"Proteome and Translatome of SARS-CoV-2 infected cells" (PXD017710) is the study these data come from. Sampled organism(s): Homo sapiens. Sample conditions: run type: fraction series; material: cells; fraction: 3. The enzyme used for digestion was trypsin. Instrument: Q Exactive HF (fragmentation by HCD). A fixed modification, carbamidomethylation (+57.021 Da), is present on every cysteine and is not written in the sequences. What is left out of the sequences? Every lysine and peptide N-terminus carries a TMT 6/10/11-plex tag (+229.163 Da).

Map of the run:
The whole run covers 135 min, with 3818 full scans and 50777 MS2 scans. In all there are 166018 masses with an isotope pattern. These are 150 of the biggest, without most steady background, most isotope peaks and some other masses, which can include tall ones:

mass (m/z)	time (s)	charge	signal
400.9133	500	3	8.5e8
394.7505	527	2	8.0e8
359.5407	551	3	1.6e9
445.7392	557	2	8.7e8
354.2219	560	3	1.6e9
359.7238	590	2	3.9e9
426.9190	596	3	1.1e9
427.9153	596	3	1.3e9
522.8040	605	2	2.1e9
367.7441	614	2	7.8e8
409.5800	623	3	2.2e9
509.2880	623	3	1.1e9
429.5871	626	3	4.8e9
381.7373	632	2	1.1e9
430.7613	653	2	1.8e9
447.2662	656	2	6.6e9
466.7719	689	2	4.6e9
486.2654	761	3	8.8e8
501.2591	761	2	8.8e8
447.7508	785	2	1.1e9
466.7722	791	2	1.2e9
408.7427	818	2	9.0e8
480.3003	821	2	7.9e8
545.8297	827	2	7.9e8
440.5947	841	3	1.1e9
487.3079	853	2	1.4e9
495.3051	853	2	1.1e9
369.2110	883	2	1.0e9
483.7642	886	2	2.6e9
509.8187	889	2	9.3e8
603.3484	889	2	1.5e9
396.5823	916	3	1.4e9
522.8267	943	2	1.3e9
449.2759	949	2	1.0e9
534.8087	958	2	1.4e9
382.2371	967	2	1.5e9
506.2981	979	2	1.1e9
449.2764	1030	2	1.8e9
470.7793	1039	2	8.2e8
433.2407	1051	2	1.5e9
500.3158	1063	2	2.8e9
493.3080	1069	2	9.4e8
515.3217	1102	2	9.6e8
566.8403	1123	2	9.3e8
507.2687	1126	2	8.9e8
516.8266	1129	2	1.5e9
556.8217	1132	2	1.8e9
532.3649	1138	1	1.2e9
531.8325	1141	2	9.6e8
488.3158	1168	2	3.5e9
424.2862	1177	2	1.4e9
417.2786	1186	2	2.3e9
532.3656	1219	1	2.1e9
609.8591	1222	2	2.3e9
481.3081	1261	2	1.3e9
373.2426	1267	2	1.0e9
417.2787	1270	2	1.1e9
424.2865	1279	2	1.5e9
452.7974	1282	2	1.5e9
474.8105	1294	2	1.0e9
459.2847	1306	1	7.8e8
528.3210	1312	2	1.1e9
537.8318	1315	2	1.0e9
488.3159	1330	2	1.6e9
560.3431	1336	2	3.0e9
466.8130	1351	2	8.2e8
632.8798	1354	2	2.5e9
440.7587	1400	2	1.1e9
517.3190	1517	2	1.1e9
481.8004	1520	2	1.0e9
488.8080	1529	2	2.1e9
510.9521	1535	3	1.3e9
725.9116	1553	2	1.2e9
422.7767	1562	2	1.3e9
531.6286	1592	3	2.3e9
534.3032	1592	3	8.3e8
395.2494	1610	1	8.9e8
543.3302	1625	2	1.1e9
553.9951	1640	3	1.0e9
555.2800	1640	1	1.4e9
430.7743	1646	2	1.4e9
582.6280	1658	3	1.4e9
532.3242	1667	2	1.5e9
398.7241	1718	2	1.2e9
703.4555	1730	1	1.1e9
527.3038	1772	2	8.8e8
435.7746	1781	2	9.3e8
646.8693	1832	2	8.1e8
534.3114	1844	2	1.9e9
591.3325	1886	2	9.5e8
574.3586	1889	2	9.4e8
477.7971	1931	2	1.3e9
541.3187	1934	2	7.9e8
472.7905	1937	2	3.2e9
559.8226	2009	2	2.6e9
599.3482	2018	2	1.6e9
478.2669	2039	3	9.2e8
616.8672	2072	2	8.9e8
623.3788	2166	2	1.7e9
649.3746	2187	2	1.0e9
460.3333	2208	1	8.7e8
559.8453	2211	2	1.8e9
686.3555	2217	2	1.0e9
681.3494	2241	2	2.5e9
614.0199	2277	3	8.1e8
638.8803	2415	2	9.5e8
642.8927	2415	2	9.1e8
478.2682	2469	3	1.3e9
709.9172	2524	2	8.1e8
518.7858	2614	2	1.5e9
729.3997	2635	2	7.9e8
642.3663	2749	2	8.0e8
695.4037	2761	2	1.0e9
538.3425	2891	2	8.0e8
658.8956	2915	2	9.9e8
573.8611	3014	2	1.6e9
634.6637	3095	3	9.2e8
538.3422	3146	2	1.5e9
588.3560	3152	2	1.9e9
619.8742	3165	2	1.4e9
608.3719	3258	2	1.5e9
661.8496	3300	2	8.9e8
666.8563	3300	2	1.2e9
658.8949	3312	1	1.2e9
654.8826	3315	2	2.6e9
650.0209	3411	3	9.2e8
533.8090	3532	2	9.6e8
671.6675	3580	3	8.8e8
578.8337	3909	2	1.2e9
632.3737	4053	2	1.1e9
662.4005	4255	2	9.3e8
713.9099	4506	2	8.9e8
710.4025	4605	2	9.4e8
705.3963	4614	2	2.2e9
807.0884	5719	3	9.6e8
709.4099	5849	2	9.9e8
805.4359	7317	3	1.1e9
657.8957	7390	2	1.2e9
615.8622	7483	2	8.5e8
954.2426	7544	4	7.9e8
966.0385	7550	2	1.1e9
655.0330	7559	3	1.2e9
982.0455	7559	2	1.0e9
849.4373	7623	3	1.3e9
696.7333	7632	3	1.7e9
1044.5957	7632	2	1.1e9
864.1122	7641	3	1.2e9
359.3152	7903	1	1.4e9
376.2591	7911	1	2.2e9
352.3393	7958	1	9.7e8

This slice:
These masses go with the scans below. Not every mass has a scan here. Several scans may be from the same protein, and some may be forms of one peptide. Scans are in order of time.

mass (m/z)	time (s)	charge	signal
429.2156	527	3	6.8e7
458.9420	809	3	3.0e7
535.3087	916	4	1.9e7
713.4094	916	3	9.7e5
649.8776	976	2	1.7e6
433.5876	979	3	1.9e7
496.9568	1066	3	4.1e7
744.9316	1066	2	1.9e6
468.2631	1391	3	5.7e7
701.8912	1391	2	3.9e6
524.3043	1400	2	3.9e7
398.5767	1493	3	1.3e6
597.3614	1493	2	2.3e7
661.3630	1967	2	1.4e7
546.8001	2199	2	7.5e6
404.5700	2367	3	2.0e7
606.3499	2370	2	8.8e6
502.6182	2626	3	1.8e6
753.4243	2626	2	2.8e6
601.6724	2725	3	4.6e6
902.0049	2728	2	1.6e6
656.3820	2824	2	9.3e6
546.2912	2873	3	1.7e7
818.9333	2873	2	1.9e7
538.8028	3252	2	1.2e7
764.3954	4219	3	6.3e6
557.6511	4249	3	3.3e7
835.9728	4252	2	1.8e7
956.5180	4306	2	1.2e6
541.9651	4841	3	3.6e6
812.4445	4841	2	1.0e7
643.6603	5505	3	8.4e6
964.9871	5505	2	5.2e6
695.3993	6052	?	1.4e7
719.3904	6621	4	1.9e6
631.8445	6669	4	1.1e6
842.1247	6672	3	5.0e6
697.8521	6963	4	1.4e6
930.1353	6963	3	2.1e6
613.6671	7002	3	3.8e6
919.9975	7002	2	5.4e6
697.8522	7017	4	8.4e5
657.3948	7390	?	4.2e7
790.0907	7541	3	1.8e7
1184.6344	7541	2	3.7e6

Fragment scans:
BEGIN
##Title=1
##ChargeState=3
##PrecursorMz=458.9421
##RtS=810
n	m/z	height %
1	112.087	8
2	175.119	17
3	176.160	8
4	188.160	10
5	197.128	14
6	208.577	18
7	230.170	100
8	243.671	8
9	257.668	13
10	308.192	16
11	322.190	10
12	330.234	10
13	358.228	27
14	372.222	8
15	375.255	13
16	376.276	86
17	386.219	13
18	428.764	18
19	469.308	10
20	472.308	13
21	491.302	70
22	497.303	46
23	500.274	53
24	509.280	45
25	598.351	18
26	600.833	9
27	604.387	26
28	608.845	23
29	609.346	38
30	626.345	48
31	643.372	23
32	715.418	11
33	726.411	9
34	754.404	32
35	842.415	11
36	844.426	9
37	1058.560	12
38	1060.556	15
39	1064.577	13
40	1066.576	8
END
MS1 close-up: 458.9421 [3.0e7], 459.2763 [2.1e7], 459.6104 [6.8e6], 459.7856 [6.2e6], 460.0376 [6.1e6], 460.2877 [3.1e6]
Peaks accounted for: 376.276 -> y1, 491.302 -> y2, 604.387 -> y3, 358.228 -> b1, 257.668 -> b2++, 643.372 -> b3, 322.190 -> b3++, 386.219 -> b4++, 500.274 -> b6++, 715.418 -> y4-NH3, 497.303 -> b2-NH3, 626.345 -> b3-NH3, 754.404 -> b4-NH3, 330.234 -> a1, 112.087 -> Imm-R-NH3, 230.170 -> cleaved tag
First choice: QREQLDK
P(correct): 99%

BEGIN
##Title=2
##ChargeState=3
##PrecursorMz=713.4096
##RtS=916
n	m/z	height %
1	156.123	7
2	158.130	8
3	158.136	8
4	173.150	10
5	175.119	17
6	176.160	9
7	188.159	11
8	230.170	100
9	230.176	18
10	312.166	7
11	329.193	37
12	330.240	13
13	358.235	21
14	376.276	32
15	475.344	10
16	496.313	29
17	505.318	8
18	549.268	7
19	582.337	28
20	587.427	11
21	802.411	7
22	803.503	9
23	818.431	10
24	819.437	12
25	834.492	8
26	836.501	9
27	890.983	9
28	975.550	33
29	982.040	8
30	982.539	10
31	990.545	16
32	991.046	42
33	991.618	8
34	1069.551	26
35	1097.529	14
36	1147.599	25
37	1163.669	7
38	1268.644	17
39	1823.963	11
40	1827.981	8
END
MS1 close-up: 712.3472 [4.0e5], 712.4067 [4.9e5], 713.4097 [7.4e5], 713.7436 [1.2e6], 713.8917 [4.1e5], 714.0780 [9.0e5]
Peaks accounted for: 376.276 -> y1, 505.318 -> y2, 991.618 -> y4, 496.313 -> y4++, 1163.669 -> y6, 582.337 -> y6++, 587.427 -> b1, 803.503 -> b3, 975.550 -> b5, 1147.599 -> b7, 230.170 -> cleaved tag
First choice: KSEGDGDKEEK
P(correct): 99%

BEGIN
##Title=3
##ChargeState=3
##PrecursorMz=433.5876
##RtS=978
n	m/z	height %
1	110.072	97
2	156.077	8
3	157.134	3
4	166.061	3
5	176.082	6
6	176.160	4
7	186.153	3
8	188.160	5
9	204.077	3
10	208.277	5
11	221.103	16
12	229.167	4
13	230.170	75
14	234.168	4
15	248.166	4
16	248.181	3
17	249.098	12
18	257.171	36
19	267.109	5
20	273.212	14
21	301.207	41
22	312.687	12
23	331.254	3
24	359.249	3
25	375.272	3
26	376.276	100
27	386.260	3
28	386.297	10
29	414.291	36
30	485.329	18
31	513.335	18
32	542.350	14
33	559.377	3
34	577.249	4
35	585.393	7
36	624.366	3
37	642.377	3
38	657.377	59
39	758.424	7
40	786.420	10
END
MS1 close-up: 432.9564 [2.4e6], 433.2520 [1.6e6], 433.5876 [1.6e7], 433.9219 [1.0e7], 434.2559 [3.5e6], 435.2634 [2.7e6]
Peaks accounted for: 376.276 -> y1, 513.335 -> y2, 257.171 -> y2++, 642.377 -> y3, 301.207 -> b1, 414.291 -> b2, 485.329 -> b3, 542.350 -> b4, 657.377 -> b5, 786.420 -> b6, 359.249 -> y1-NH3, 624.366 -> y3-H2O, 312.687 -> y3-H2O++, 273.212 -> a1, 386.297 -> a2, 758.424 -> a6, 249.098 -> internal EH-H2O, 267.109 -> internal EH, 110.072 -> Imm-H, 230.170 -> cleaved tag
First choice: AIAGDEHK
P(correct): 99%

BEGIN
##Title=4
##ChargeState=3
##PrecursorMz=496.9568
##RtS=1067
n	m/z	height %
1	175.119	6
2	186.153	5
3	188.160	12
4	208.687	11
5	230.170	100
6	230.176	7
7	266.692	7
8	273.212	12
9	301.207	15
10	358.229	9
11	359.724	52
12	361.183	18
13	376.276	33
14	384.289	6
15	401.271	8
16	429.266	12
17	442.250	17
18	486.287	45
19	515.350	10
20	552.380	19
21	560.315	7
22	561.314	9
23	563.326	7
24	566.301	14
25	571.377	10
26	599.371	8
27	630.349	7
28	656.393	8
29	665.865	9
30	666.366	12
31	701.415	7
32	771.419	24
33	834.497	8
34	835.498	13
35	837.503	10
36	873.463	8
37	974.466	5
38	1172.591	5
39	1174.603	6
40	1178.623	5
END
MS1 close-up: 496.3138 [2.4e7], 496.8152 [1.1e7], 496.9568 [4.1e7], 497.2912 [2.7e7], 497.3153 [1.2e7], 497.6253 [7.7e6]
Peaks accounted for: 376.276 -> y1, 266.692 -> y2++, 359.724 -> y4++, 301.207 -> b1, 358.229 -> b2, 429.266 -> b3, 486.287 -> b4, 599.371 -> b5, 656.393 -> b6, 771.419 -> b7, 515.350 -> y2-NH3, 701.415 -> y4-NH3, 873.463 -> y6-NH3, 273.212 -> a1, 401.271 -> a3, 571.377 -> a5, 230.170 -> cleaved tag
First choice: AGAGLGDGERK
P(correct): 99%

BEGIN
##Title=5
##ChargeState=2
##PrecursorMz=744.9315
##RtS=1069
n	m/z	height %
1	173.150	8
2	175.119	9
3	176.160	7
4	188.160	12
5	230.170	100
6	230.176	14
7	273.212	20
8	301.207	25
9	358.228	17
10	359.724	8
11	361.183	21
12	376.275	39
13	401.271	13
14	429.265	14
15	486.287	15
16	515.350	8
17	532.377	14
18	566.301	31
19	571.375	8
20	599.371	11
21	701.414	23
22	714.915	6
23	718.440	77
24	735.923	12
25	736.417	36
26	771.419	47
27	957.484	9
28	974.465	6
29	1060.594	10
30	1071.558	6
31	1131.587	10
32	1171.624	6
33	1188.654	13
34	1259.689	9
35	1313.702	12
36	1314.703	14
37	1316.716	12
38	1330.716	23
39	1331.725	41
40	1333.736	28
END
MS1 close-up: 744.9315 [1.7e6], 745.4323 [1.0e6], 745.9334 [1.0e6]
The same neutral mass as scan 4, at another charge and at about the same time. Shared peaks include that scan's b1, b2, b3, b4, b5, b7 and y1.
Peaks accounted for: 376.275 -> y1, 532.377 -> y2, 718.440 -> y4, 1060.594 -> y8, 1188.654 -> y10, 301.207 -> b1, 358.228 -> b2, 429.265 -> b3, 486.287 -> b4, 599.371 -> b5, 771.419 -> b7, 957.484 -> b9, 515.350 -> y2-NH3, 701.414 -> y4-NH3, 1171.624 -> y10-NH3, 273.212 -> a1, 401.271 -> a3, 571.375 -> a5, 735.923 -> prec-H2O++, 736.417 -> prec-NH3++, 230.170 -> cleaved tag
First choice: AGAGLGDGERK
P(correct): 99%

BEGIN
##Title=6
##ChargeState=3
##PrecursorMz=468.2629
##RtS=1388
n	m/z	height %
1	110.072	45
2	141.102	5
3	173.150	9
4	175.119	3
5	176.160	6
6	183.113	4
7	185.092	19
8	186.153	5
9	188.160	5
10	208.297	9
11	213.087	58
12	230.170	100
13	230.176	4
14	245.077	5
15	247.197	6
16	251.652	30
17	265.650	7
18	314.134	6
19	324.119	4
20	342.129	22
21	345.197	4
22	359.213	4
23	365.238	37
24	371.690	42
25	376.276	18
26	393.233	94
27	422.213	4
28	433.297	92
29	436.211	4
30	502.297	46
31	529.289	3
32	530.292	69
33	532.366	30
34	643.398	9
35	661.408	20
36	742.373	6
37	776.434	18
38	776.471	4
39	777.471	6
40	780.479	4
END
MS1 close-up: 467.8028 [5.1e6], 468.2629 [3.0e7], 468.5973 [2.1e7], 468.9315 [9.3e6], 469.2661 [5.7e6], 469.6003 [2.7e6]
Peaks accounted for: 376.276 -> y1, 433.297 -> y2, 532.366 -> y3, 661.408 -> y4, 776.434 -> y5, 393.233 -> b1, 530.292 -> b2, 265.650 -> b2++, 742.373 -> b4, 371.690 -> b4++, 436.211 -> b5++, 643.398 -> y4-H2O, 365.238 -> a1, 502.297 -> a2, 185.092 -> internal PD-CO, 213.087 -> internal PD, 245.077 -> internal DE, 324.119 -> internal PDE-H2O, 342.129 -> internal PDE, 110.072 -> Imm-H, 230.170 -> cleaved tag
First choice: YHPDEVGK
P(correct): 99%

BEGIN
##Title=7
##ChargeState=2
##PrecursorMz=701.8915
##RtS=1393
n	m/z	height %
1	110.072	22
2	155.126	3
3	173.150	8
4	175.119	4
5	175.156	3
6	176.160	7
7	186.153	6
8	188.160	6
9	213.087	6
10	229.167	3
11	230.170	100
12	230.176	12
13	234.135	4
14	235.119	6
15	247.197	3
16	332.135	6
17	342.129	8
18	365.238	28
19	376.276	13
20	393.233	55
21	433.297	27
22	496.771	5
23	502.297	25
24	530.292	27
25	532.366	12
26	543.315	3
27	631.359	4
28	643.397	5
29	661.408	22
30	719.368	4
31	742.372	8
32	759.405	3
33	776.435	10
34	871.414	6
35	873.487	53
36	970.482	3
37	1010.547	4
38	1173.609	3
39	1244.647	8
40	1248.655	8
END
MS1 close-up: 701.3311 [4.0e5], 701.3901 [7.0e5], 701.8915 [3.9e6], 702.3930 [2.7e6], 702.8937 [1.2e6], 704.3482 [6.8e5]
Same neutral mass as scan 6, at another charge and at about the same time. The peaks in common include that scan's b1, b2, b4, y1, y2, y3, y4 and y5.
Peaks accounted for: 376.276 -> y1, 433.297 -> y2, 532.366 -> y3, 661.408 -> y4, 776.435 -> y5, 873.487 -> y6, 1010.547 -> y7, 393.233 -> b1, 530.292 -> b2, 742.372 -> b4, 871.414 -> b5, 970.482 -> b6, 643.397 -> y4-H2O, 759.405 -> y5-NH3, 496.771 -> y7-H2O++, 365.238 -> a1, 502.297 -> a2, 213.087 -> internal PD, 235.119 -> internal HP, 342.129 -> internal PDE, 110.072 -> Imm-H, 230.170 -> cleaved tag
First choice: YHPDEVGK
P(correct): 99%

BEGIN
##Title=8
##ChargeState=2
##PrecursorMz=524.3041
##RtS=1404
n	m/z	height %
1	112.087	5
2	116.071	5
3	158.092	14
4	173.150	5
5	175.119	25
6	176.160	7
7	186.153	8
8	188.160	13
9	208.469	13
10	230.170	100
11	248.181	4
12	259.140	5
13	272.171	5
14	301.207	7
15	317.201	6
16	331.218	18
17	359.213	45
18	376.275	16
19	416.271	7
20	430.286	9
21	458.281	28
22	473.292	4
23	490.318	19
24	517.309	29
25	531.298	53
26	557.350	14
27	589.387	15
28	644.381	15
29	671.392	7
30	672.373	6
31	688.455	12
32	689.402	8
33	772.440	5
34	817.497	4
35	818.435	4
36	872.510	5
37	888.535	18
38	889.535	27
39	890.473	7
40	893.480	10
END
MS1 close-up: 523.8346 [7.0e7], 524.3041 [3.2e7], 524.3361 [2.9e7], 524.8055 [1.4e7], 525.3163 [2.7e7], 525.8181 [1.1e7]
Peaks accounted for: 175.119 -> y1, 517.309 -> y4, 317.201 -> b1, 416.271 -> b2, 531.298 -> b3, 644.381 -> b4, 772.440 -> b5, 158.092 -> y1-NH3, 259.140 -> y2-NH3, 112.087 -> Imm-R-NH3, 230.170 -> cleaved tag
First choice: SVDLQTR
P(correct): 99%

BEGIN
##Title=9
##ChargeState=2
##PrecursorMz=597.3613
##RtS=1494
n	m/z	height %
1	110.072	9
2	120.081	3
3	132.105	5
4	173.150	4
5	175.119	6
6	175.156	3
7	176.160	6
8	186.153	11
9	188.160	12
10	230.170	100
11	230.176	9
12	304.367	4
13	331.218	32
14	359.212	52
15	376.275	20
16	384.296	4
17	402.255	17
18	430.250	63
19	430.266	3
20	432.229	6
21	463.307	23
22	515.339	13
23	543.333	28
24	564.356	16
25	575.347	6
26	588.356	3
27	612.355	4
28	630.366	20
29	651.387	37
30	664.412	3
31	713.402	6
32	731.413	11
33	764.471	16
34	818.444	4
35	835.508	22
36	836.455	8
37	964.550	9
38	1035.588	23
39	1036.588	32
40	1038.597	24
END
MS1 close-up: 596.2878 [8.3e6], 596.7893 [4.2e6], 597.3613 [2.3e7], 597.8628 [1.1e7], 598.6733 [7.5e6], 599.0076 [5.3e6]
Peaks accounted for: 376.275 -> y1, 463.307 -> y2, 564.356 -> y3, 651.387 -> y4, 764.471 -> y5, 835.508 -> y6, 359.212 -> b1, 430.250 -> b2, 543.333 -> b3, 630.366 -> b4, 731.413 -> b5, 818.444 -> b6, 612.355 -> b4-H2O, 713.402 -> b5-H2O, 331.218 -> a1, 402.255 -> a2, 515.339 -> a3, 588.356 -> prec-H2O++, 230.170 -> cleaved tag
First choice: EAISTSK
P(correct): 99%

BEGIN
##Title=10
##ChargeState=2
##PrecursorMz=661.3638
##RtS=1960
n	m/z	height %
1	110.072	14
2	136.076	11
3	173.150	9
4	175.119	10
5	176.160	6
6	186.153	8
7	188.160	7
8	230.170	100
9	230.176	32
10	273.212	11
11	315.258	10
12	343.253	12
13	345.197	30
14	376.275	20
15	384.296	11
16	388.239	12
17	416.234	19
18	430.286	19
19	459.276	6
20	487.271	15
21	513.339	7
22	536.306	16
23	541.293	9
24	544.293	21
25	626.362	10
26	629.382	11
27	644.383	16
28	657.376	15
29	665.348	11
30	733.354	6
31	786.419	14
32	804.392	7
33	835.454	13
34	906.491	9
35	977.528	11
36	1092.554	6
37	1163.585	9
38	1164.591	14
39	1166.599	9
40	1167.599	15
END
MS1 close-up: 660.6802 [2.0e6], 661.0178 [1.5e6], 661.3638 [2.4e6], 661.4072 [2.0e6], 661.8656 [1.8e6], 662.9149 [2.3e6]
Peaks accounted for: 376.275 -> y1, 536.306 -> y2, 665.348 -> y3, 835.454 -> y5, 906.491 -> y6, 977.528 -> y7, 345.197 -> b1, 416.234 -> b2, 487.271 -> b3, 544.293 -> b4, 657.376 -> b5, 786.419 -> b6, 388.239 -> a2, 459.276 -> a3, 629.382 -> a5, 230.170 -> cleaved tag
First choice: DAAGLECK
P(correct): 99%

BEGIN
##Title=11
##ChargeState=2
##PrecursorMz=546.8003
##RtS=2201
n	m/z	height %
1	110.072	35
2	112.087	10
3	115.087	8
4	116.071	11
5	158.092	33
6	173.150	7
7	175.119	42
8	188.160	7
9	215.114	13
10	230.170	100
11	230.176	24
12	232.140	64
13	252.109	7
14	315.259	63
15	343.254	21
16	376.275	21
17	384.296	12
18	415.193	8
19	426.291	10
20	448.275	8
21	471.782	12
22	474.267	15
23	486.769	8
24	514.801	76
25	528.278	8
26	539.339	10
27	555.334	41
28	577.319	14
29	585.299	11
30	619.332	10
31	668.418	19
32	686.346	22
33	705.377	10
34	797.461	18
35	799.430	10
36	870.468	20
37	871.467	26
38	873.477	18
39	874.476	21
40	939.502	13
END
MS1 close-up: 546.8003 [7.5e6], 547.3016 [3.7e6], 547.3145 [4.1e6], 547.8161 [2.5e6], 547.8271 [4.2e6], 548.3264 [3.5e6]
Peaks accounted for: 175.119 -> y1, 232.140 -> y2, 474.267 -> y4, 343.254 -> b1, 619.332 -> b3, 158.092 -> y1-NH3, 215.114 -> y2-NH3, 585.299 -> y5-H2O, 686.346 -> y6-CH4SO, 426.291 -> b2-CH4SO, 555.334 -> b3-CH4SO, 668.418 -> b4-CH4SO, 797.461 -> b5-CH4SO, 315.259 -> a1, 514.801 -> prec-CH4SO++, 112.087 -> Imm-R-NH3, 230.170 -> cleaved tag
First choice: IM[Oxidation]ELEGR
P(correct): 98%

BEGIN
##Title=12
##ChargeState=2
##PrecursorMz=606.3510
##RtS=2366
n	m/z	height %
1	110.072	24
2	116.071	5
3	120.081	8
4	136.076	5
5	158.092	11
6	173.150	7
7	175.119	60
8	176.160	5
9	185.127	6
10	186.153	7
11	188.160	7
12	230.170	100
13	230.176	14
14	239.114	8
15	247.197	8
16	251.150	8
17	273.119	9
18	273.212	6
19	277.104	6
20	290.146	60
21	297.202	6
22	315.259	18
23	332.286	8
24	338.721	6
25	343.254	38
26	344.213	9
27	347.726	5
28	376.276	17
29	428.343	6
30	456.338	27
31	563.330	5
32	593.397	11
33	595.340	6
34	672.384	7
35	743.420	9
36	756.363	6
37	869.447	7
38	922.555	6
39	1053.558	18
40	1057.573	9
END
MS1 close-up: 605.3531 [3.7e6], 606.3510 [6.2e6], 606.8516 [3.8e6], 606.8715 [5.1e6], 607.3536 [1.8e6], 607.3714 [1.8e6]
Peaks accounted for: 175.119 -> y1, 290.146 -> y2, 756.363 -> y6, 869.447 -> y7, 343.254 -> b1, 456.338 -> b2, 593.397 -> b3, 347.726 -> b4++, 922.555 -> b6, 158.092 -> y1-NH3, 273.119 -> y2-NH3, 338.721 -> b4-H2O++, 315.259 -> a1, 428.343 -> a2, 239.114 -> internal HT, 251.150 -> internal IH, 110.072 -> Imm-H, 230.170 -> cleaved tag
First choice: LIHTLDDR
P(correct): 99%

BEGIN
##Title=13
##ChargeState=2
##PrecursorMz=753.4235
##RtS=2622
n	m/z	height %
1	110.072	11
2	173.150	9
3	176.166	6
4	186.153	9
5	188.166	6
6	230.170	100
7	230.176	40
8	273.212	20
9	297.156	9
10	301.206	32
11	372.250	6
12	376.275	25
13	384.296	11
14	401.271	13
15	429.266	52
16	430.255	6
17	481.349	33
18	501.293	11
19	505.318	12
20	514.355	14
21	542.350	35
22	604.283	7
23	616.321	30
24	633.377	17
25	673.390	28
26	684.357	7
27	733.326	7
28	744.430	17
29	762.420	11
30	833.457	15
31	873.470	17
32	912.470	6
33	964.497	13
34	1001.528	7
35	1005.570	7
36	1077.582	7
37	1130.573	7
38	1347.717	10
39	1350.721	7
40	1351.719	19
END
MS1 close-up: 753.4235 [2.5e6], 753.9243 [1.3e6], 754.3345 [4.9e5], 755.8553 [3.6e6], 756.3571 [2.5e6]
Peaks accounted for: 376.275 -> y1, 505.318 -> y2, 633.377 -> y3, 762.420 -> y4, 833.457 -> y5, 964.497 -> y6, 1077.582 -> y7, 301.206 -> b1, 429.266 -> b2, 542.350 -> b3, 673.390 -> b4, 744.430 -> b5, 873.470 -> b6, 1001.528 -> b7, 1130.573 -> b8, 273.212 -> a1, 401.271 -> a2, 514.355 -> a3, 230.170 -> cleaved tag
First choice: AQLMAEQEK
P(correct): 99%

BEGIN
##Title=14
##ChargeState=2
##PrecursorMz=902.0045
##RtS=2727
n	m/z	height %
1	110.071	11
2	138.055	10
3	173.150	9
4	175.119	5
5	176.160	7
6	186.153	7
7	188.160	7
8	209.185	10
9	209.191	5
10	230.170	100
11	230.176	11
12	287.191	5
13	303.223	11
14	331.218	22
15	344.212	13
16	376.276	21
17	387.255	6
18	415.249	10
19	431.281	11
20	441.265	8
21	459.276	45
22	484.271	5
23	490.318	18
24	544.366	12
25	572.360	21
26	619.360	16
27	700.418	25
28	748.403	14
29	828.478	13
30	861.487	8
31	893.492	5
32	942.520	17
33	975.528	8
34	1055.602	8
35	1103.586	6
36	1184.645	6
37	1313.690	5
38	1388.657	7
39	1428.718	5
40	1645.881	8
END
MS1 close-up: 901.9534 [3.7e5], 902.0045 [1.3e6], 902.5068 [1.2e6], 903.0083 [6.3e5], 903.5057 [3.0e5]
Peaks accounted for: 376.276 -> y1, 490.318 -> y2, 619.360 -> y3, 748.403 -> y4, 861.487 -> y5, 975.528 -> y6, 1103.586 -> y7, 331.218 -> b1, 459.276 -> b2, 572.360 -> b3, 700.418 -> b4, 828.478 -> b5, 942.520 -> b6, 1055.602 -> b7, 1184.645 -> b8, 1313.690 -> b9, 441.265 -> b2-H2O, 303.223 -> a1, 431.281 -> a2, 544.366 -> a3, 893.492 -> prec-NH3++, 230.170 -> cleaved tag
First choice: TQLQQNIEENK
P(correct): 99%

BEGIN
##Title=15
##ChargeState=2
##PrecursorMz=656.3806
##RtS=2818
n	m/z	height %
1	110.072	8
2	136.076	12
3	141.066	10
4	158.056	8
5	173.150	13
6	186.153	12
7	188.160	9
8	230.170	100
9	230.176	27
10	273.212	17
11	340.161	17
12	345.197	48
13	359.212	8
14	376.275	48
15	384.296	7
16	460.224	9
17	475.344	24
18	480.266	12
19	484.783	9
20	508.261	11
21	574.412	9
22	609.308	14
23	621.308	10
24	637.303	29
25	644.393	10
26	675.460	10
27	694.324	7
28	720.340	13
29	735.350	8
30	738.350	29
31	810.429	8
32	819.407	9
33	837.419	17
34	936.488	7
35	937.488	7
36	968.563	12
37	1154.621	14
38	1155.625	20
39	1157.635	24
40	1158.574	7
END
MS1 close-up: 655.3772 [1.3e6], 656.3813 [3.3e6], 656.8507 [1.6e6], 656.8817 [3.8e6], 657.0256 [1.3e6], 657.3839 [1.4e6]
Peaks accounted for: 376.275 -> y1, 475.344 -> y2, 574.412 -> y3, 675.460 -> y4, 345.197 -> b1, 508.261 -> b2, 637.303 -> b3, 738.350 -> b4, 837.419 -> b5, 936.488 -> b6, 720.340 -> b4-H2O, 819.407 -> b5-H2O, 480.266 -> a2, 609.308 -> a3, 136.076 -> Imm-Y, 230.170 -> cleaved tag, 937.488 -> b6 13C
First choice: DYETVVK
P(correct): 99%

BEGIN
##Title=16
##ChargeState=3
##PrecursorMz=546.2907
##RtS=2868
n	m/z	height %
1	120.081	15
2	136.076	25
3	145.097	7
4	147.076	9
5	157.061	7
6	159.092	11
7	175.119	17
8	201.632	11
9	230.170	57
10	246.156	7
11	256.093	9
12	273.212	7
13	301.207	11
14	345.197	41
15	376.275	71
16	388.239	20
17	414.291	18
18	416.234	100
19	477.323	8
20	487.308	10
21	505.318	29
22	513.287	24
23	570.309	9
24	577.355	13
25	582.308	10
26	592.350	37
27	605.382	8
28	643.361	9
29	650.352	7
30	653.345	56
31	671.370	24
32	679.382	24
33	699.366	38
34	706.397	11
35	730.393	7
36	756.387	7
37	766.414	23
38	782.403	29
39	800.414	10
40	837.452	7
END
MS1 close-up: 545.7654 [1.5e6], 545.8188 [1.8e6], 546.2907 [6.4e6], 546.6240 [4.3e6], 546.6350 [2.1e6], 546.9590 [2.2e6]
Peaks accounted for: 376.275 -> y1, 505.318 -> y2, 592.350 -> y3, 679.382 -> y4, 766.414 -> y5, 837.452 -> y6, 345.197 -> b1, 416.234 -> b2, 513.287 -> b3, 699.366 -> b4, 800.414 -> b5, 487.308 -> y2-H2O, 782.403 -> b5-H2O, 388.239 -> a2, 671.370 -> a4, 159.092 -> Imm-W, 230.170 -> cleaved tag
First choice: DAPWTASSSEK
P(correct): 99%

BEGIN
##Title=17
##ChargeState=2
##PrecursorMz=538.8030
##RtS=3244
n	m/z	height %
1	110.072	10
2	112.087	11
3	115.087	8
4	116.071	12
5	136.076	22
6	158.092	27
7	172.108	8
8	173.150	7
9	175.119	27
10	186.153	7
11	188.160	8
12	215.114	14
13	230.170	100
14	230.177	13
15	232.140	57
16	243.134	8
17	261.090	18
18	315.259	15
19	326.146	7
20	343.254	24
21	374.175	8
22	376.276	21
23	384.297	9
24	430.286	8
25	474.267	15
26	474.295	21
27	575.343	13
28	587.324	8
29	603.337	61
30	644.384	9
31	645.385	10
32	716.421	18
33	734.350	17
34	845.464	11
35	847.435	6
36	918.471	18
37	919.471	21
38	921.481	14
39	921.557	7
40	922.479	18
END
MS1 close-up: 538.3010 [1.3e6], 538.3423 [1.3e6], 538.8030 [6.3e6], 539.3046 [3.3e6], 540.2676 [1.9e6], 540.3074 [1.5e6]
Relative to scan 11, this peptide measures about 15.99 Da lighter. Recurring here: that scan's b1, y1, y2 and y4. Shifted by that mass: that scan's b3 to 603.337.
Peaks accounted for: 175.119 -> y1, 232.140 -> y2, 474.267 -> y4, 734.350 -> y6, 343.254 -> b1, 474.295 -> b2, 603.337 -> b3, 716.421 -> b4, 845.464 -> b5, 158.092 -> y1-NH3, 215.114 -> y2-NH3, 315.259 -> a1, 575.343 -> a3, 243.134 -> internal EL, 261.090 -> internal ME, 374.175 -> internal MEL, 112.087 -> Imm-R-NH3, 230.170 -> cleaved tag
First choice: IMELEGR
P(correct): 99%

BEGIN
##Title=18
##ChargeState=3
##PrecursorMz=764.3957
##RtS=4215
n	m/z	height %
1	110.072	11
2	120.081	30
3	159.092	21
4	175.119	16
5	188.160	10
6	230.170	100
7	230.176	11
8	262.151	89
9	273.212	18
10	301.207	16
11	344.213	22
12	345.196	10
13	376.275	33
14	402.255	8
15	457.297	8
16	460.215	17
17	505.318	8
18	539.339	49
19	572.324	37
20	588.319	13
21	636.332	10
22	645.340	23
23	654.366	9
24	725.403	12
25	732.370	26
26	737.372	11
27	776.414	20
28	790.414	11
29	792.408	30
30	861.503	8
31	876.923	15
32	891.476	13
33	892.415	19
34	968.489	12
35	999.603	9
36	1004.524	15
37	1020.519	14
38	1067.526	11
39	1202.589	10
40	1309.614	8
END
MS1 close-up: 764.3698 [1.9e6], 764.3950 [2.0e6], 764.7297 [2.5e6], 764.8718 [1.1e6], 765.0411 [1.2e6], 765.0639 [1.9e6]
Peaks accounted for: 376.275 -> y1, 539.339 -> y2, 654.366 -> y3, 725.403 -> y4, 968.489 -> y6, 636.332 -> y8++, 301.207 -> b1, 402.255 -> b2, 588.319 -> b4, 645.340 -> b5, 792.408 -> b6, 891.476 -> b7, 1020.519 -> b8, 876.923 -> b14++, 273.212 -> a1, 120.081 -> Imm-F, 230.170 -> cleaved tag
First choice: ATGEGFVEFRNEADYK
P(correct): 99%

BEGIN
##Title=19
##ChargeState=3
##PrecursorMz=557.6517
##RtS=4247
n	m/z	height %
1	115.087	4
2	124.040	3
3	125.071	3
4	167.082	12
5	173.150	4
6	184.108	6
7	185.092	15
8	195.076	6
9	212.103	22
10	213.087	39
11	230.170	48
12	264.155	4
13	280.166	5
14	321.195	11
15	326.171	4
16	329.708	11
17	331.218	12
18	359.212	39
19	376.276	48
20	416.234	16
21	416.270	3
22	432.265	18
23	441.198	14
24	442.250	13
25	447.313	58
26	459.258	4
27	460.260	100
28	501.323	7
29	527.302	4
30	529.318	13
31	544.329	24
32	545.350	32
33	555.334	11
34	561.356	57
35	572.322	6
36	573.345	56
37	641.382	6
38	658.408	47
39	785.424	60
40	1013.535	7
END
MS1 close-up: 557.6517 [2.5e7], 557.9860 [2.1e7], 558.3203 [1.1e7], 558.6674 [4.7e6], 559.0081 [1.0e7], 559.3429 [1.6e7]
Peaks accounted for: 376.276 -> y1, 447.313 -> y2, 561.356 -> y3, 658.408 -> y4, 329.708 -> y4++, 359.212 -> b1, 460.260 -> b2, 573.345 -> b3, 785.424 -> b5, 1013.535 -> b7, 544.329 -> y3-NH3, 641.382 -> y4-NH3, 321.195 -> y4-NH3++, 442.250 -> b2-H2O, 555.334 -> b3-H2O, 331.218 -> a1, 432.265 -> a2, 545.350 -> a3, 184.108 -> internal PN-CO, 185.092 -> internal PD-CO, 212.103 -> internal PN, 213.087 -> internal PD, 326.171 -> internal IPD, 441.198 -> internal PDID, 230.170 -> cleaved tag
First choice: ETIPDIDPNAK
P(correct): 99%

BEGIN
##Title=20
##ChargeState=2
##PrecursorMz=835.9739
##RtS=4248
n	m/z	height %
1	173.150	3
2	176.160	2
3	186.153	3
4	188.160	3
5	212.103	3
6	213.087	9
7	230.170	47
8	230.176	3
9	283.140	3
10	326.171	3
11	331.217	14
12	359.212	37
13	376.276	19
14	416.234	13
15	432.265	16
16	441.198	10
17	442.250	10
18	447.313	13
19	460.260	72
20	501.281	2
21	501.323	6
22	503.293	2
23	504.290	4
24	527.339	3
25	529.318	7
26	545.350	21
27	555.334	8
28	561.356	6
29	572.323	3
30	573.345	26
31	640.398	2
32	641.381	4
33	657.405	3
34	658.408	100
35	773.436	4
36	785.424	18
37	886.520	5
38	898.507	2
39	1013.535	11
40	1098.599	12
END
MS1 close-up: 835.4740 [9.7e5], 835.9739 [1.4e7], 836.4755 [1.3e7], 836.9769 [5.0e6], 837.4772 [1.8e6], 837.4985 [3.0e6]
The same neutral mass as scan 19, at another charge and at about the same time. Recurring here: scan 19's b2, b3, b5, b7, y1, y2, y3 and y4.
Peaks accounted for: 376.276 -> y1, 447.313 -> y2, 561.356 -> y3, 658.408 -> y4, 773.436 -> y5, 886.520 -> y6, 501.281 -> y7++, 1098.599 -> y8, 359.212 -> b1, 460.260 -> b2, 573.345 -> b3, 785.424 -> b5, 898.507 -> b6, 1013.535 -> b7, 640.398 -> y4-H2O, 641.381 -> y4-NH3, 442.250 -> b2-H2O, 555.334 -> b3-H2O, 331.217 -> a1, 432.265 -> a2, 545.350 -> a3, 212.103 -> internal PN, 213.087 -> internal PD, 283.140 -> internal PNA, 326.171 -> internal IPD, 441.198 -> internal PDID, 230.170 -> cleaved tag
First choice: ETIPDIDPNAK
P(correct): 99%

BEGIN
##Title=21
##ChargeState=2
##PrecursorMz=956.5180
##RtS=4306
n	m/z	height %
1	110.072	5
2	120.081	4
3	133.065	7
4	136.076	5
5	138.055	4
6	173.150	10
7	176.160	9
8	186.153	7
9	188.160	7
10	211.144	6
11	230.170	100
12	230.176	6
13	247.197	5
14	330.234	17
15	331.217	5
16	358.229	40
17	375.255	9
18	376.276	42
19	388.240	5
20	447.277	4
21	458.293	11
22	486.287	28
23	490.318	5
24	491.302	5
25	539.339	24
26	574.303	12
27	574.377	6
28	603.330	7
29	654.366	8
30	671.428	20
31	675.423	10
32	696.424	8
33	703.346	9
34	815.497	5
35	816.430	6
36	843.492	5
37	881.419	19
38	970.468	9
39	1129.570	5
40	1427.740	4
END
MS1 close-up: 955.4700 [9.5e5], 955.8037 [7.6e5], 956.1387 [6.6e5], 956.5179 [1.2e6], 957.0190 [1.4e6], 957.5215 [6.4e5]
Peaks accounted for: 376.276 -> y1, 539.339 -> y2, 654.366 -> y3, 970.468 -> y7, 358.229 -> b1, 486.287 -> b2, 696.424 -> b4, 843.492 -> b5, 330.234 -> a1, 458.293 -> a2, 815.497 -> a5, 120.081 -> Imm-F, 136.076 -> Imm-Y, 230.170 -> cleaved tag
First choice: QQPLFVSGGDDYK
P(correct): 99%

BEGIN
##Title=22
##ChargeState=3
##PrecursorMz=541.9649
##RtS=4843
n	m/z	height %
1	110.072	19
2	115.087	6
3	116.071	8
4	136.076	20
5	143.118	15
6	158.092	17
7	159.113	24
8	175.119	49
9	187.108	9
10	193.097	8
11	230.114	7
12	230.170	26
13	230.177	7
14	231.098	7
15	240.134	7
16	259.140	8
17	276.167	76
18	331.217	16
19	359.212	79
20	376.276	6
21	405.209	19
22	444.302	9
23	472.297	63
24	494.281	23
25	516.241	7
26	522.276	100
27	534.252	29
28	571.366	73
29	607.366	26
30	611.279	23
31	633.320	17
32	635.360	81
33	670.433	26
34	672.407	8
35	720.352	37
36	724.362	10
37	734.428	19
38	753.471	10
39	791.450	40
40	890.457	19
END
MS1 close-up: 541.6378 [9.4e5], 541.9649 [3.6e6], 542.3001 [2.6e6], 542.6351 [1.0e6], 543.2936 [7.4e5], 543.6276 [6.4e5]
Peaks accounted for: 175.119 -> y1, 405.209 -> y3, 534.252 -> y4, 633.320 -> y5, 720.352 -> y6, 890.457 -> y8, 359.212 -> b1, 522.276 -> b2, 635.360 -> b3, 734.428 -> b4, 791.450 -> b5, 158.092 -> y1-NH3, 516.241 -> y4-H2O, 331.217 -> a1, 494.281 -> a2, 607.366 -> a3, 159.113 -> internal SV-CO, 187.108 -> internal SV, 231.098 -> internal ET, 136.076 -> Imm-Y, 230.170 -> cleaved tag
First choice: EYIVGLSVETER
P(correct): 98%
Likely interfering peptide: ELVVTQLGYDTR (3+), giving 276.167 -> y2, 472.297 -> b2, 571.366 -> b3, 611.279 -> y5, 670.433 -> b4, 724.362 -> y6

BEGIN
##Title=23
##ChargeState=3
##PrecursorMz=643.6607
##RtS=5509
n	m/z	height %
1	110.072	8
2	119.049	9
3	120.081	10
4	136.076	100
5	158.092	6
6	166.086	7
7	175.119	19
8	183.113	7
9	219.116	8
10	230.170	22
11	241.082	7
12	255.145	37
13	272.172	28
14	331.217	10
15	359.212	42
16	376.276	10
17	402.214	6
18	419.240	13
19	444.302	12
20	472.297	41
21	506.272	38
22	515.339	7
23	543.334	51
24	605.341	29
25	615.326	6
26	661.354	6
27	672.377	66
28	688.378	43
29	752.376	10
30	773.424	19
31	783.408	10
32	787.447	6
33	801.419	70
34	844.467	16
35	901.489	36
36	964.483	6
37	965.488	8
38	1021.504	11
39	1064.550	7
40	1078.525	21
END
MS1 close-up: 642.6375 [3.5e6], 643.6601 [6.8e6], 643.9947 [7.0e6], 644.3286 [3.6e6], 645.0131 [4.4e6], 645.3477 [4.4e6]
Peaks accounted for: 175.119 -> y1, 272.172 -> y2, 419.240 -> y3, 506.272 -> y4, 605.341 -> y5, 752.376 -> y6, 965.488 -> y9, 359.212 -> b1, 472.297 -> b2, 543.334 -> b3, 672.377 -> b4, 801.419 -> b5, 964.483 -> b6, 1021.504 -> b7, 1078.525 -> b8, 158.092 -> y1-NH3, 255.145 -> y2-NH3, 402.214 -> y3-NH3, 688.378 -> y6-CH4SO, 787.447 -> y7-CH4SO, 844.467 -> y8-CH4SO, 901.489 -> y9-CH4SO, 1064.550 -> y10-CH4SO, 783.408 -> b5-H2O, 331.217 -> a1, 444.302 -> a2, 515.339 -> a3, 773.424 -> a5, 120.081 -> Imm-F, 136.076 -> Imm-Y, 230.170 -> cleaved tag
First choice: EIAEEYGGVM[Oxidation]VSFPR
P(correct): 99%

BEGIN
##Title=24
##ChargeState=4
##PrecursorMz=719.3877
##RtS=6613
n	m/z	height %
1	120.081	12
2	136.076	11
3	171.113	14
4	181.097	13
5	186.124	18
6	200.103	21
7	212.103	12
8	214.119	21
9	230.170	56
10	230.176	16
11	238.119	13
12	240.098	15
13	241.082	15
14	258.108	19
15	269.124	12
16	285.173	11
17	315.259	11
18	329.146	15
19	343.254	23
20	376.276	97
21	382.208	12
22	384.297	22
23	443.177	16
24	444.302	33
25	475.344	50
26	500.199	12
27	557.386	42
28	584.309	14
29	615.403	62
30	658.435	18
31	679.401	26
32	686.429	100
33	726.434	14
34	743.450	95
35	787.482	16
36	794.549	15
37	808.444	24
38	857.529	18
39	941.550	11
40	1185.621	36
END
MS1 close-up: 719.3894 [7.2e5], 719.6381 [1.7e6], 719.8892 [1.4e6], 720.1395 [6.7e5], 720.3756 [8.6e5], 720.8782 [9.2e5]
Peaks accounted for: 376.276 -> y1, 475.344 -> y2, 679.401 -> y4, 808.444 -> y5, 343.254 -> b1, 444.302 -> b2, 557.386 -> b3, 686.429 -> b4, 743.450 -> b5, 941.550 -> b7, 1185.621 -> b9, 615.403 -> y4-CH4SO, 857.529 -> y6-CH4SO, 315.259 -> a1, 658.435 -> a4, 171.113 -> internal VA, 186.124 -> internal VN-CO, 200.103 -> internal AQ, 214.119 -> internal VN, 240.098 -> internal QE-H2O, 258.108 -> internal QE, 329.146 -> internal DVN, 443.177 -> internal PTED, 230.170 -> cleaved tag
First choice: ITLEGPTEDVNVAQEQIEGM[Oxidation]VK
P(correct): 99%

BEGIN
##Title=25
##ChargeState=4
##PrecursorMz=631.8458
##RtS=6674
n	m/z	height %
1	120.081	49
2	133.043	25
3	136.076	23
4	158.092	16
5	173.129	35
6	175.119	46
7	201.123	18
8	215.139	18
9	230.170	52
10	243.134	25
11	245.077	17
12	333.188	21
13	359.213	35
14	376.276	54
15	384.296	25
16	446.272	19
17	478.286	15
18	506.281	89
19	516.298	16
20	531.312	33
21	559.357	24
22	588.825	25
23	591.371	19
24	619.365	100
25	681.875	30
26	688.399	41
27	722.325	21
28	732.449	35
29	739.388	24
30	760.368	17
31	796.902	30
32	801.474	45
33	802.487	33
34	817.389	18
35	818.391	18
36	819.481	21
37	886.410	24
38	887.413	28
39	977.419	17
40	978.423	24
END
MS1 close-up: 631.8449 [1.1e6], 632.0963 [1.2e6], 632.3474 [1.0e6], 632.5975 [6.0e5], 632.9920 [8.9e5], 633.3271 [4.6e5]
Peaks accounted for: 175.119 -> y1, 531.312 -> y7++, 588.825 -> y8++, 681.875 -> y10++, 739.388 -> y11++, 796.902 -> y12++, 359.213 -> b1, 506.281 -> b2, 619.365 -> b3, 732.449 -> b4, 819.481 -> b5, 158.092 -> y1-NH3, 801.474 -> b5-H2O, 478.286 -> a2, 591.371 -> a3, 173.129 -> internal LS-CO, 201.123 -> internal LS, 245.077 -> internal DE, 120.081 -> Imm-F, 230.170 -> cleaved tag
First choice: EFLLSLDDSVDETEAVKR
P(correct): 99%
Likely interfering peptide: GAGTDEGCLIEILASR (3+), giving 333.188 -> y3, 446.272 -> y4, 516.298 -> b4, 559.357 -> y5, 688.399 -> y6, 760.368 -> b6, 817.389 -> b7, 977.419 -> b8

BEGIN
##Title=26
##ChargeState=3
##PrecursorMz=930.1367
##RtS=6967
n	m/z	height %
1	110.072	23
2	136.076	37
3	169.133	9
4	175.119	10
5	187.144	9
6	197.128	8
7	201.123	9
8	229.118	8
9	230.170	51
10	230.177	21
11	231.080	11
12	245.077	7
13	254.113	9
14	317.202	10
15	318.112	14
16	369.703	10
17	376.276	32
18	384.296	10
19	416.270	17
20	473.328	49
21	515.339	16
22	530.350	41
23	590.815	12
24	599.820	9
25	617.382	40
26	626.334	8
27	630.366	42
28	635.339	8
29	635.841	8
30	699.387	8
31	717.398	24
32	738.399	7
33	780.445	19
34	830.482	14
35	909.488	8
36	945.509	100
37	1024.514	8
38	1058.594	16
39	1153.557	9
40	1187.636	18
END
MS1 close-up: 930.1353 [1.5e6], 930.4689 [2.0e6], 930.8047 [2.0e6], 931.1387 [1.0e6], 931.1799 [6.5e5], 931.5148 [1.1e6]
Peaks accounted for: 376.276 -> y1, 473.328 -> y2, 530.350 -> y3, 617.382 -> y4, 780.445 -> y5, 909.488 -> y6, 1024.514 -> y7, 1153.557 -> y8, 317.202 -> b1, 416.270 -> b2, 515.339 -> b3, 630.366 -> b4, 717.398 -> b5, 830.482 -> b6, 945.509 -> b7, 1058.594 -> b8, 1187.636 -> b9, 699.387 -> b5-H2O, 201.123 -> internal SL, 229.118 -> internal LD, 245.077 -> internal ED, 136.076 -> Imm-Y, 230.170 -> cleaved tag
First choice: SVVDSLDIESM[Oxidation]TIEDEYSGPK
P(correct): 99%

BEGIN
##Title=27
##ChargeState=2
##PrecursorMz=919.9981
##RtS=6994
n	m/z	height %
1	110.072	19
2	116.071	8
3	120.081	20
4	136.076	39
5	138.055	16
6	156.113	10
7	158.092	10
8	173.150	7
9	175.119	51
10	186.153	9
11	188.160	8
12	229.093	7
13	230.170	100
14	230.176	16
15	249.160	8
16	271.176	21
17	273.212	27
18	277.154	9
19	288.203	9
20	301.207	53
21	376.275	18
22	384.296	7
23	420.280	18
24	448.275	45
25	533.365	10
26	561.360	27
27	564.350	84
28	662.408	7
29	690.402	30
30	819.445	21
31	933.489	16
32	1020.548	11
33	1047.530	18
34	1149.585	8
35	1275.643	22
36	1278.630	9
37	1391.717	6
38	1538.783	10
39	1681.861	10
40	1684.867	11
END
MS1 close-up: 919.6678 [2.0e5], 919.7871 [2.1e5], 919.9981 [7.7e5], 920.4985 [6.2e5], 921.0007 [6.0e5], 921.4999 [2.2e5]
Peaks accounted for: 175.119 -> y1, 288.203 -> y2, 564.350 -> y4, 1020.548 -> y8, 1149.585 -> y9, 1278.630 -> y10, 1391.717 -> y11, 1538.783 -> y12, 301.207 -> b1, 448.275 -> b2, 561.360 -> b3, 690.402 -> b4, 819.445 -> b5, 933.489 -> b6, 1047.530 -> b7, 1275.643 -> b9, 158.092 -> y1-NH3, 271.176 -> y2-NH3, 273.212 -> a1, 420.280 -> a2, 533.365 -> a3, 662.408 -> a4, 229.093 -> internal NN, 249.160 -> internal YI-CO, 277.154 -> internal YI, 120.081 -> Imm-F, 136.076 -> Imm-Y, 230.170 -> cleaved tag
First choice: AFLEENNLDYIIR
P(correct): 99%

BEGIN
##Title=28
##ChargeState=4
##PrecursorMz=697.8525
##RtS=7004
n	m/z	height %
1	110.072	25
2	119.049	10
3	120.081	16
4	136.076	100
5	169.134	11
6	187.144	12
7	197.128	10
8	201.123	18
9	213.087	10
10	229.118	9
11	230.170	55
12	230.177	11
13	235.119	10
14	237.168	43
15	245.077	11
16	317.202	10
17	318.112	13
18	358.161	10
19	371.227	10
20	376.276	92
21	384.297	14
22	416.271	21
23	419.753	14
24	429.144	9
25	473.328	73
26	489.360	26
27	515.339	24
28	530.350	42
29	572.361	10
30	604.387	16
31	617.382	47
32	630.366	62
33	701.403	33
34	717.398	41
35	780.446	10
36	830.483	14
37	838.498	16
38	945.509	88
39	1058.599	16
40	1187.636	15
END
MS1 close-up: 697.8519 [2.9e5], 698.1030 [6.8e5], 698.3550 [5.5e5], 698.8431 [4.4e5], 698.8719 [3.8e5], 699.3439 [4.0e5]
The same neutral mass as scan 26, at another charge. The peaks in common include that scan's b7, b8, b9, y1, y2, y3, y4 and y5.
Peaks accounted for: 376.276 -> y1, 473.328 -> y2, 237.168 -> y2++, 530.350 -> y3, 617.382 -> y4, 780.446 -> y5, 317.202 -> b1, 416.271 -> b2, 515.339 -> b3, 630.366 -> b4, 717.398 -> b5, 830.483 -> b6, 945.509 -> b7, 1058.599 -> b8, 1187.636 -> b9, 201.123 -> internal SL, 229.118 -> internal LD, 245.077 -> internal ED, 358.161 -> internal DIE, 136.076 -> Imm-Y, 230.170 -> cleaved tag
First choice: SVVDSLDIESM[Oxidation]TIEDEYSGPK
P(correct): 99%

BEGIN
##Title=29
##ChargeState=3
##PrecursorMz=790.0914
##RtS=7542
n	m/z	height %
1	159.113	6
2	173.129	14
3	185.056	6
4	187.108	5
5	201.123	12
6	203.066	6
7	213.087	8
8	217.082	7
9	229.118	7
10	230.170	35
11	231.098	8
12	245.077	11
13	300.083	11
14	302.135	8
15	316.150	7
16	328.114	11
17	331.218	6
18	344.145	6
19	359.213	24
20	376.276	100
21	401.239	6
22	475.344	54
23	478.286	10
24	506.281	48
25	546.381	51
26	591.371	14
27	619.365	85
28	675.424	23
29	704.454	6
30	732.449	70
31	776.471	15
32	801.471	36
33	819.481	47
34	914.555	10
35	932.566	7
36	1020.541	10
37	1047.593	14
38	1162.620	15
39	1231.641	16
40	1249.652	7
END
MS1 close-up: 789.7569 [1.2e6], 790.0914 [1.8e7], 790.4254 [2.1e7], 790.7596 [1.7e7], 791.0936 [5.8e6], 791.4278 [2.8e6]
Against scan 25, the neutral mass is about 156.10 Da lighter. Recurring here: that scan's b1, b2, b3, b4 and b5.
Peaks accounted for: 376.276 -> y1, 475.344 -> y2, 546.381 -> y3, 675.424 -> y4, 776.471 -> y5, 1020.541 -> y7, 359.213 -> b1, 506.281 -> b2, 619.365 -> b3, 732.449 -> b4, 819.481 -> b5, 932.566 -> b6, 1047.593 -> b7, 1162.620 -> b8, 1249.652 -> b9, 801.471 -> b5-H2O, 914.555 -> b6-H2O, 1231.641 -> b9-H2O, 331.218 -> a1, 478.286 -> a2, 591.371 -> a3, 704.454 -> a4, 159.113 -> internal SV-CO, 173.129 -> internal LS-CO, 185.056 -> internal DS-H2O, 187.108 -> internal SV, 201.123 -> internal LS, 203.066 -> internal DS, 213.087 -> internal ET-H2O, 217.082 -> internal DE-CO, 229.118 -> internal LD, 231.098 -> internal ET, 245.077 -> internal DE, 302.135 -> internal DSV, 316.150 -> internal SLD, 344.145 -> internal LDD, 230.170 -> cleaved tag
First choice: EFLLSLDDSVDETEAVK
P(correct): 99%

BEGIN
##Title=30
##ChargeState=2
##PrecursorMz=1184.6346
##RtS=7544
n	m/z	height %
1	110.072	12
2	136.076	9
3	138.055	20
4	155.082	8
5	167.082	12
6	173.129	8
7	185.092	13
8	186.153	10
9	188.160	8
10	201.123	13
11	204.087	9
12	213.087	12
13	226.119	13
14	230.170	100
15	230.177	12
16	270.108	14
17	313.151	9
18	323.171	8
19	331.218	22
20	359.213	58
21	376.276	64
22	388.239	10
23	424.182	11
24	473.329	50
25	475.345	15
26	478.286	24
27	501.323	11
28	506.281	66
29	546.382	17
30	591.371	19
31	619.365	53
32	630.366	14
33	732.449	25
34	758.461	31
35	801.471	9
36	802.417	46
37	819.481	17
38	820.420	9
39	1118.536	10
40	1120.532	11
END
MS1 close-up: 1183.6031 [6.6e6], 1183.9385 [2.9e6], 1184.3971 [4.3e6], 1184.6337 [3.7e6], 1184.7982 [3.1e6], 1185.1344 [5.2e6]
Same neutral mass as scan 29, in a different charge state and at about the same time. The peaks in common include scan 29's b1, b2, b3, b4, b5, y1, y2 and y3.
Peaks accounted for: 376.276 -> y1, 475.345 -> y2, 546.382 -> y3, 359.213 -> b1, 506.281 -> b2, 619.365 -> b3, 732.449 -> b4, 819.481 -> b5, 758.461 -> y5-H2O, 801.471 -> b5-H2O, 331.218 -> a1, 478.286 -> a2, 591.371 -> a3, 173.129 -> internal LS-CO, 201.123 -> internal LS, 230.170 -> cleaved tag
First choice: EFLLSLDDSVDETEAVK
P(correct): 99%

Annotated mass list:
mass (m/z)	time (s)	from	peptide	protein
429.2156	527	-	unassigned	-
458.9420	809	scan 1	QREQLDK	GOLM1
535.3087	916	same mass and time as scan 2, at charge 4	KSEGDGDKEEK	SRRT
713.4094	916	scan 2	KSEGDGDKEEK	SRRT
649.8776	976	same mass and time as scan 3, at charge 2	AIAGDEHK	PPP5C
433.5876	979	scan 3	AIAGDEHK	PPP5C
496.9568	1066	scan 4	AGAGLGDGERK	SRRT
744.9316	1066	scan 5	AGAGLGDGERK	SRRT
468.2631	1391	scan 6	YHPDEVGK	SRRT
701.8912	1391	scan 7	YHPDEVGK	SRRT
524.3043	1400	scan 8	SVDLQTR	GOLM1
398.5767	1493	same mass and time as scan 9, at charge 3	EAISTSK	SNAP29
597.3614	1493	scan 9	EAISTSK	SNAP29
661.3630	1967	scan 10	DAAGLECK	SRRT
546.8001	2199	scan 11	IM[Oxidation]ELEGR	GOLM1
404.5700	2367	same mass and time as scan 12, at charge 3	LIHTLDDR	SRRT
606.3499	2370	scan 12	LIHTLDDR	SRRT
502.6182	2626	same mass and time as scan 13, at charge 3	AQLMAEQEK	GBP2
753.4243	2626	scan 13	AQLMAEQEK	GBP2
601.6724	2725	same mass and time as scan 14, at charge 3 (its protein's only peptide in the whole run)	TQLQQNIEENK	PPP1R9A (rests on one peptide)
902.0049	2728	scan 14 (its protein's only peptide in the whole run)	TQLQQNIEENK	PPP1R9A (rests on one peptide)
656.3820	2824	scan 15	DYETVVK	PPP5C
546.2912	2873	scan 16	DAPWTASSSEK	HDLBP
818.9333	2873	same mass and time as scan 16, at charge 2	DAPWTASSSEK	HDLBP
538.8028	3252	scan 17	IMELEGR	GOLM1
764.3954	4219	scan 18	ATGEGFVEFRNEADYK	RBM12
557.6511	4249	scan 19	ETIPDIDPNAK	COPA
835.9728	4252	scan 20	ETIPDIDPNAK	COPA
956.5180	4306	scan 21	QQPLFVSGGDDYK	COPA
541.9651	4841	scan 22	EYIVGLSVETER	COPA
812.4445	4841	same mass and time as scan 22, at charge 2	EYIVGLSVETER	COPA
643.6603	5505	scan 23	EIAEEYGGVM[Oxidation]VSFPR	HDLBP
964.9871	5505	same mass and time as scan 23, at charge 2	EIAEEYGGVM[Oxidation]VSFPR	HDLBP
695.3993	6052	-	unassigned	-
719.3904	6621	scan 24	ITLEGPTEDVNVAQEQIEGM[Oxidation]VK	HDLBP
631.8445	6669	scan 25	EFLLSLDDSVDETEAVKR	SRRT
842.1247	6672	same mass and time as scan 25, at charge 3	EFLLSLDDSVDETEAVKR	SRRT
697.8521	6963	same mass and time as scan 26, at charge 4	SVVDSLDIESM[Oxidation]TIEDEYSGPK	PPP5C
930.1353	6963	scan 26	SVVDSLDIESM[Oxidation]TIEDEYSGPK	PPP5C
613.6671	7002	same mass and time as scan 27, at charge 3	AFLEENNLDYIIR	PPP5C
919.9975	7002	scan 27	AFLEENNLDYIIR	PPP5C
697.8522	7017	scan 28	SVVDSLDIESM[Oxidation]TIEDEYSGPK	PPP5C
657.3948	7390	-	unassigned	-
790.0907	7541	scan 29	EFLLSLDDSVDETEAVK	SRRT
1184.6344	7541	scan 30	EFLLSLDDSVDETEAVK	SRRT

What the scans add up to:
- Scans 1, 8, 11 and 17: 3 peptides of Golgi membrane protein 1 (GOLM1, Q8NBJ4). These scans cover residues 39-52 and 77-83 of its 401 residues.
- Scans 2, 4, 5, 6, 7, 10, 12, 25, 29 and 30: 7 peptides of Serrate RNA effector molecule homolog (SRRT, Q9BXP5). These scans cover residues 154-171, 201-208, 291-301, 327-337, 406-413 and 527-534 of its 876 residues.
- Scans 3, 15, 26, 27 and 28: 4 peptides of Serine/threonine-protein phosphatase 5 (PPP5C, P53041). These scans cover residues 118-124, 151-158, 160-180 and 413-425 of its 499 residues.
- Scans 16, 23 and 24: 3 peptides of Vigilin (HDLBP, Q00341). These scans cover residues 408-429, 825-839 and 1230-1240 of its 1268 residues.
- Scans 19, 20, 21 and 22: 3 peptides of Coatomer subunit alpha (COPA, P53621). These scans cover residues 62-74, 783-793 and 1059-1070 of its 1224 residues.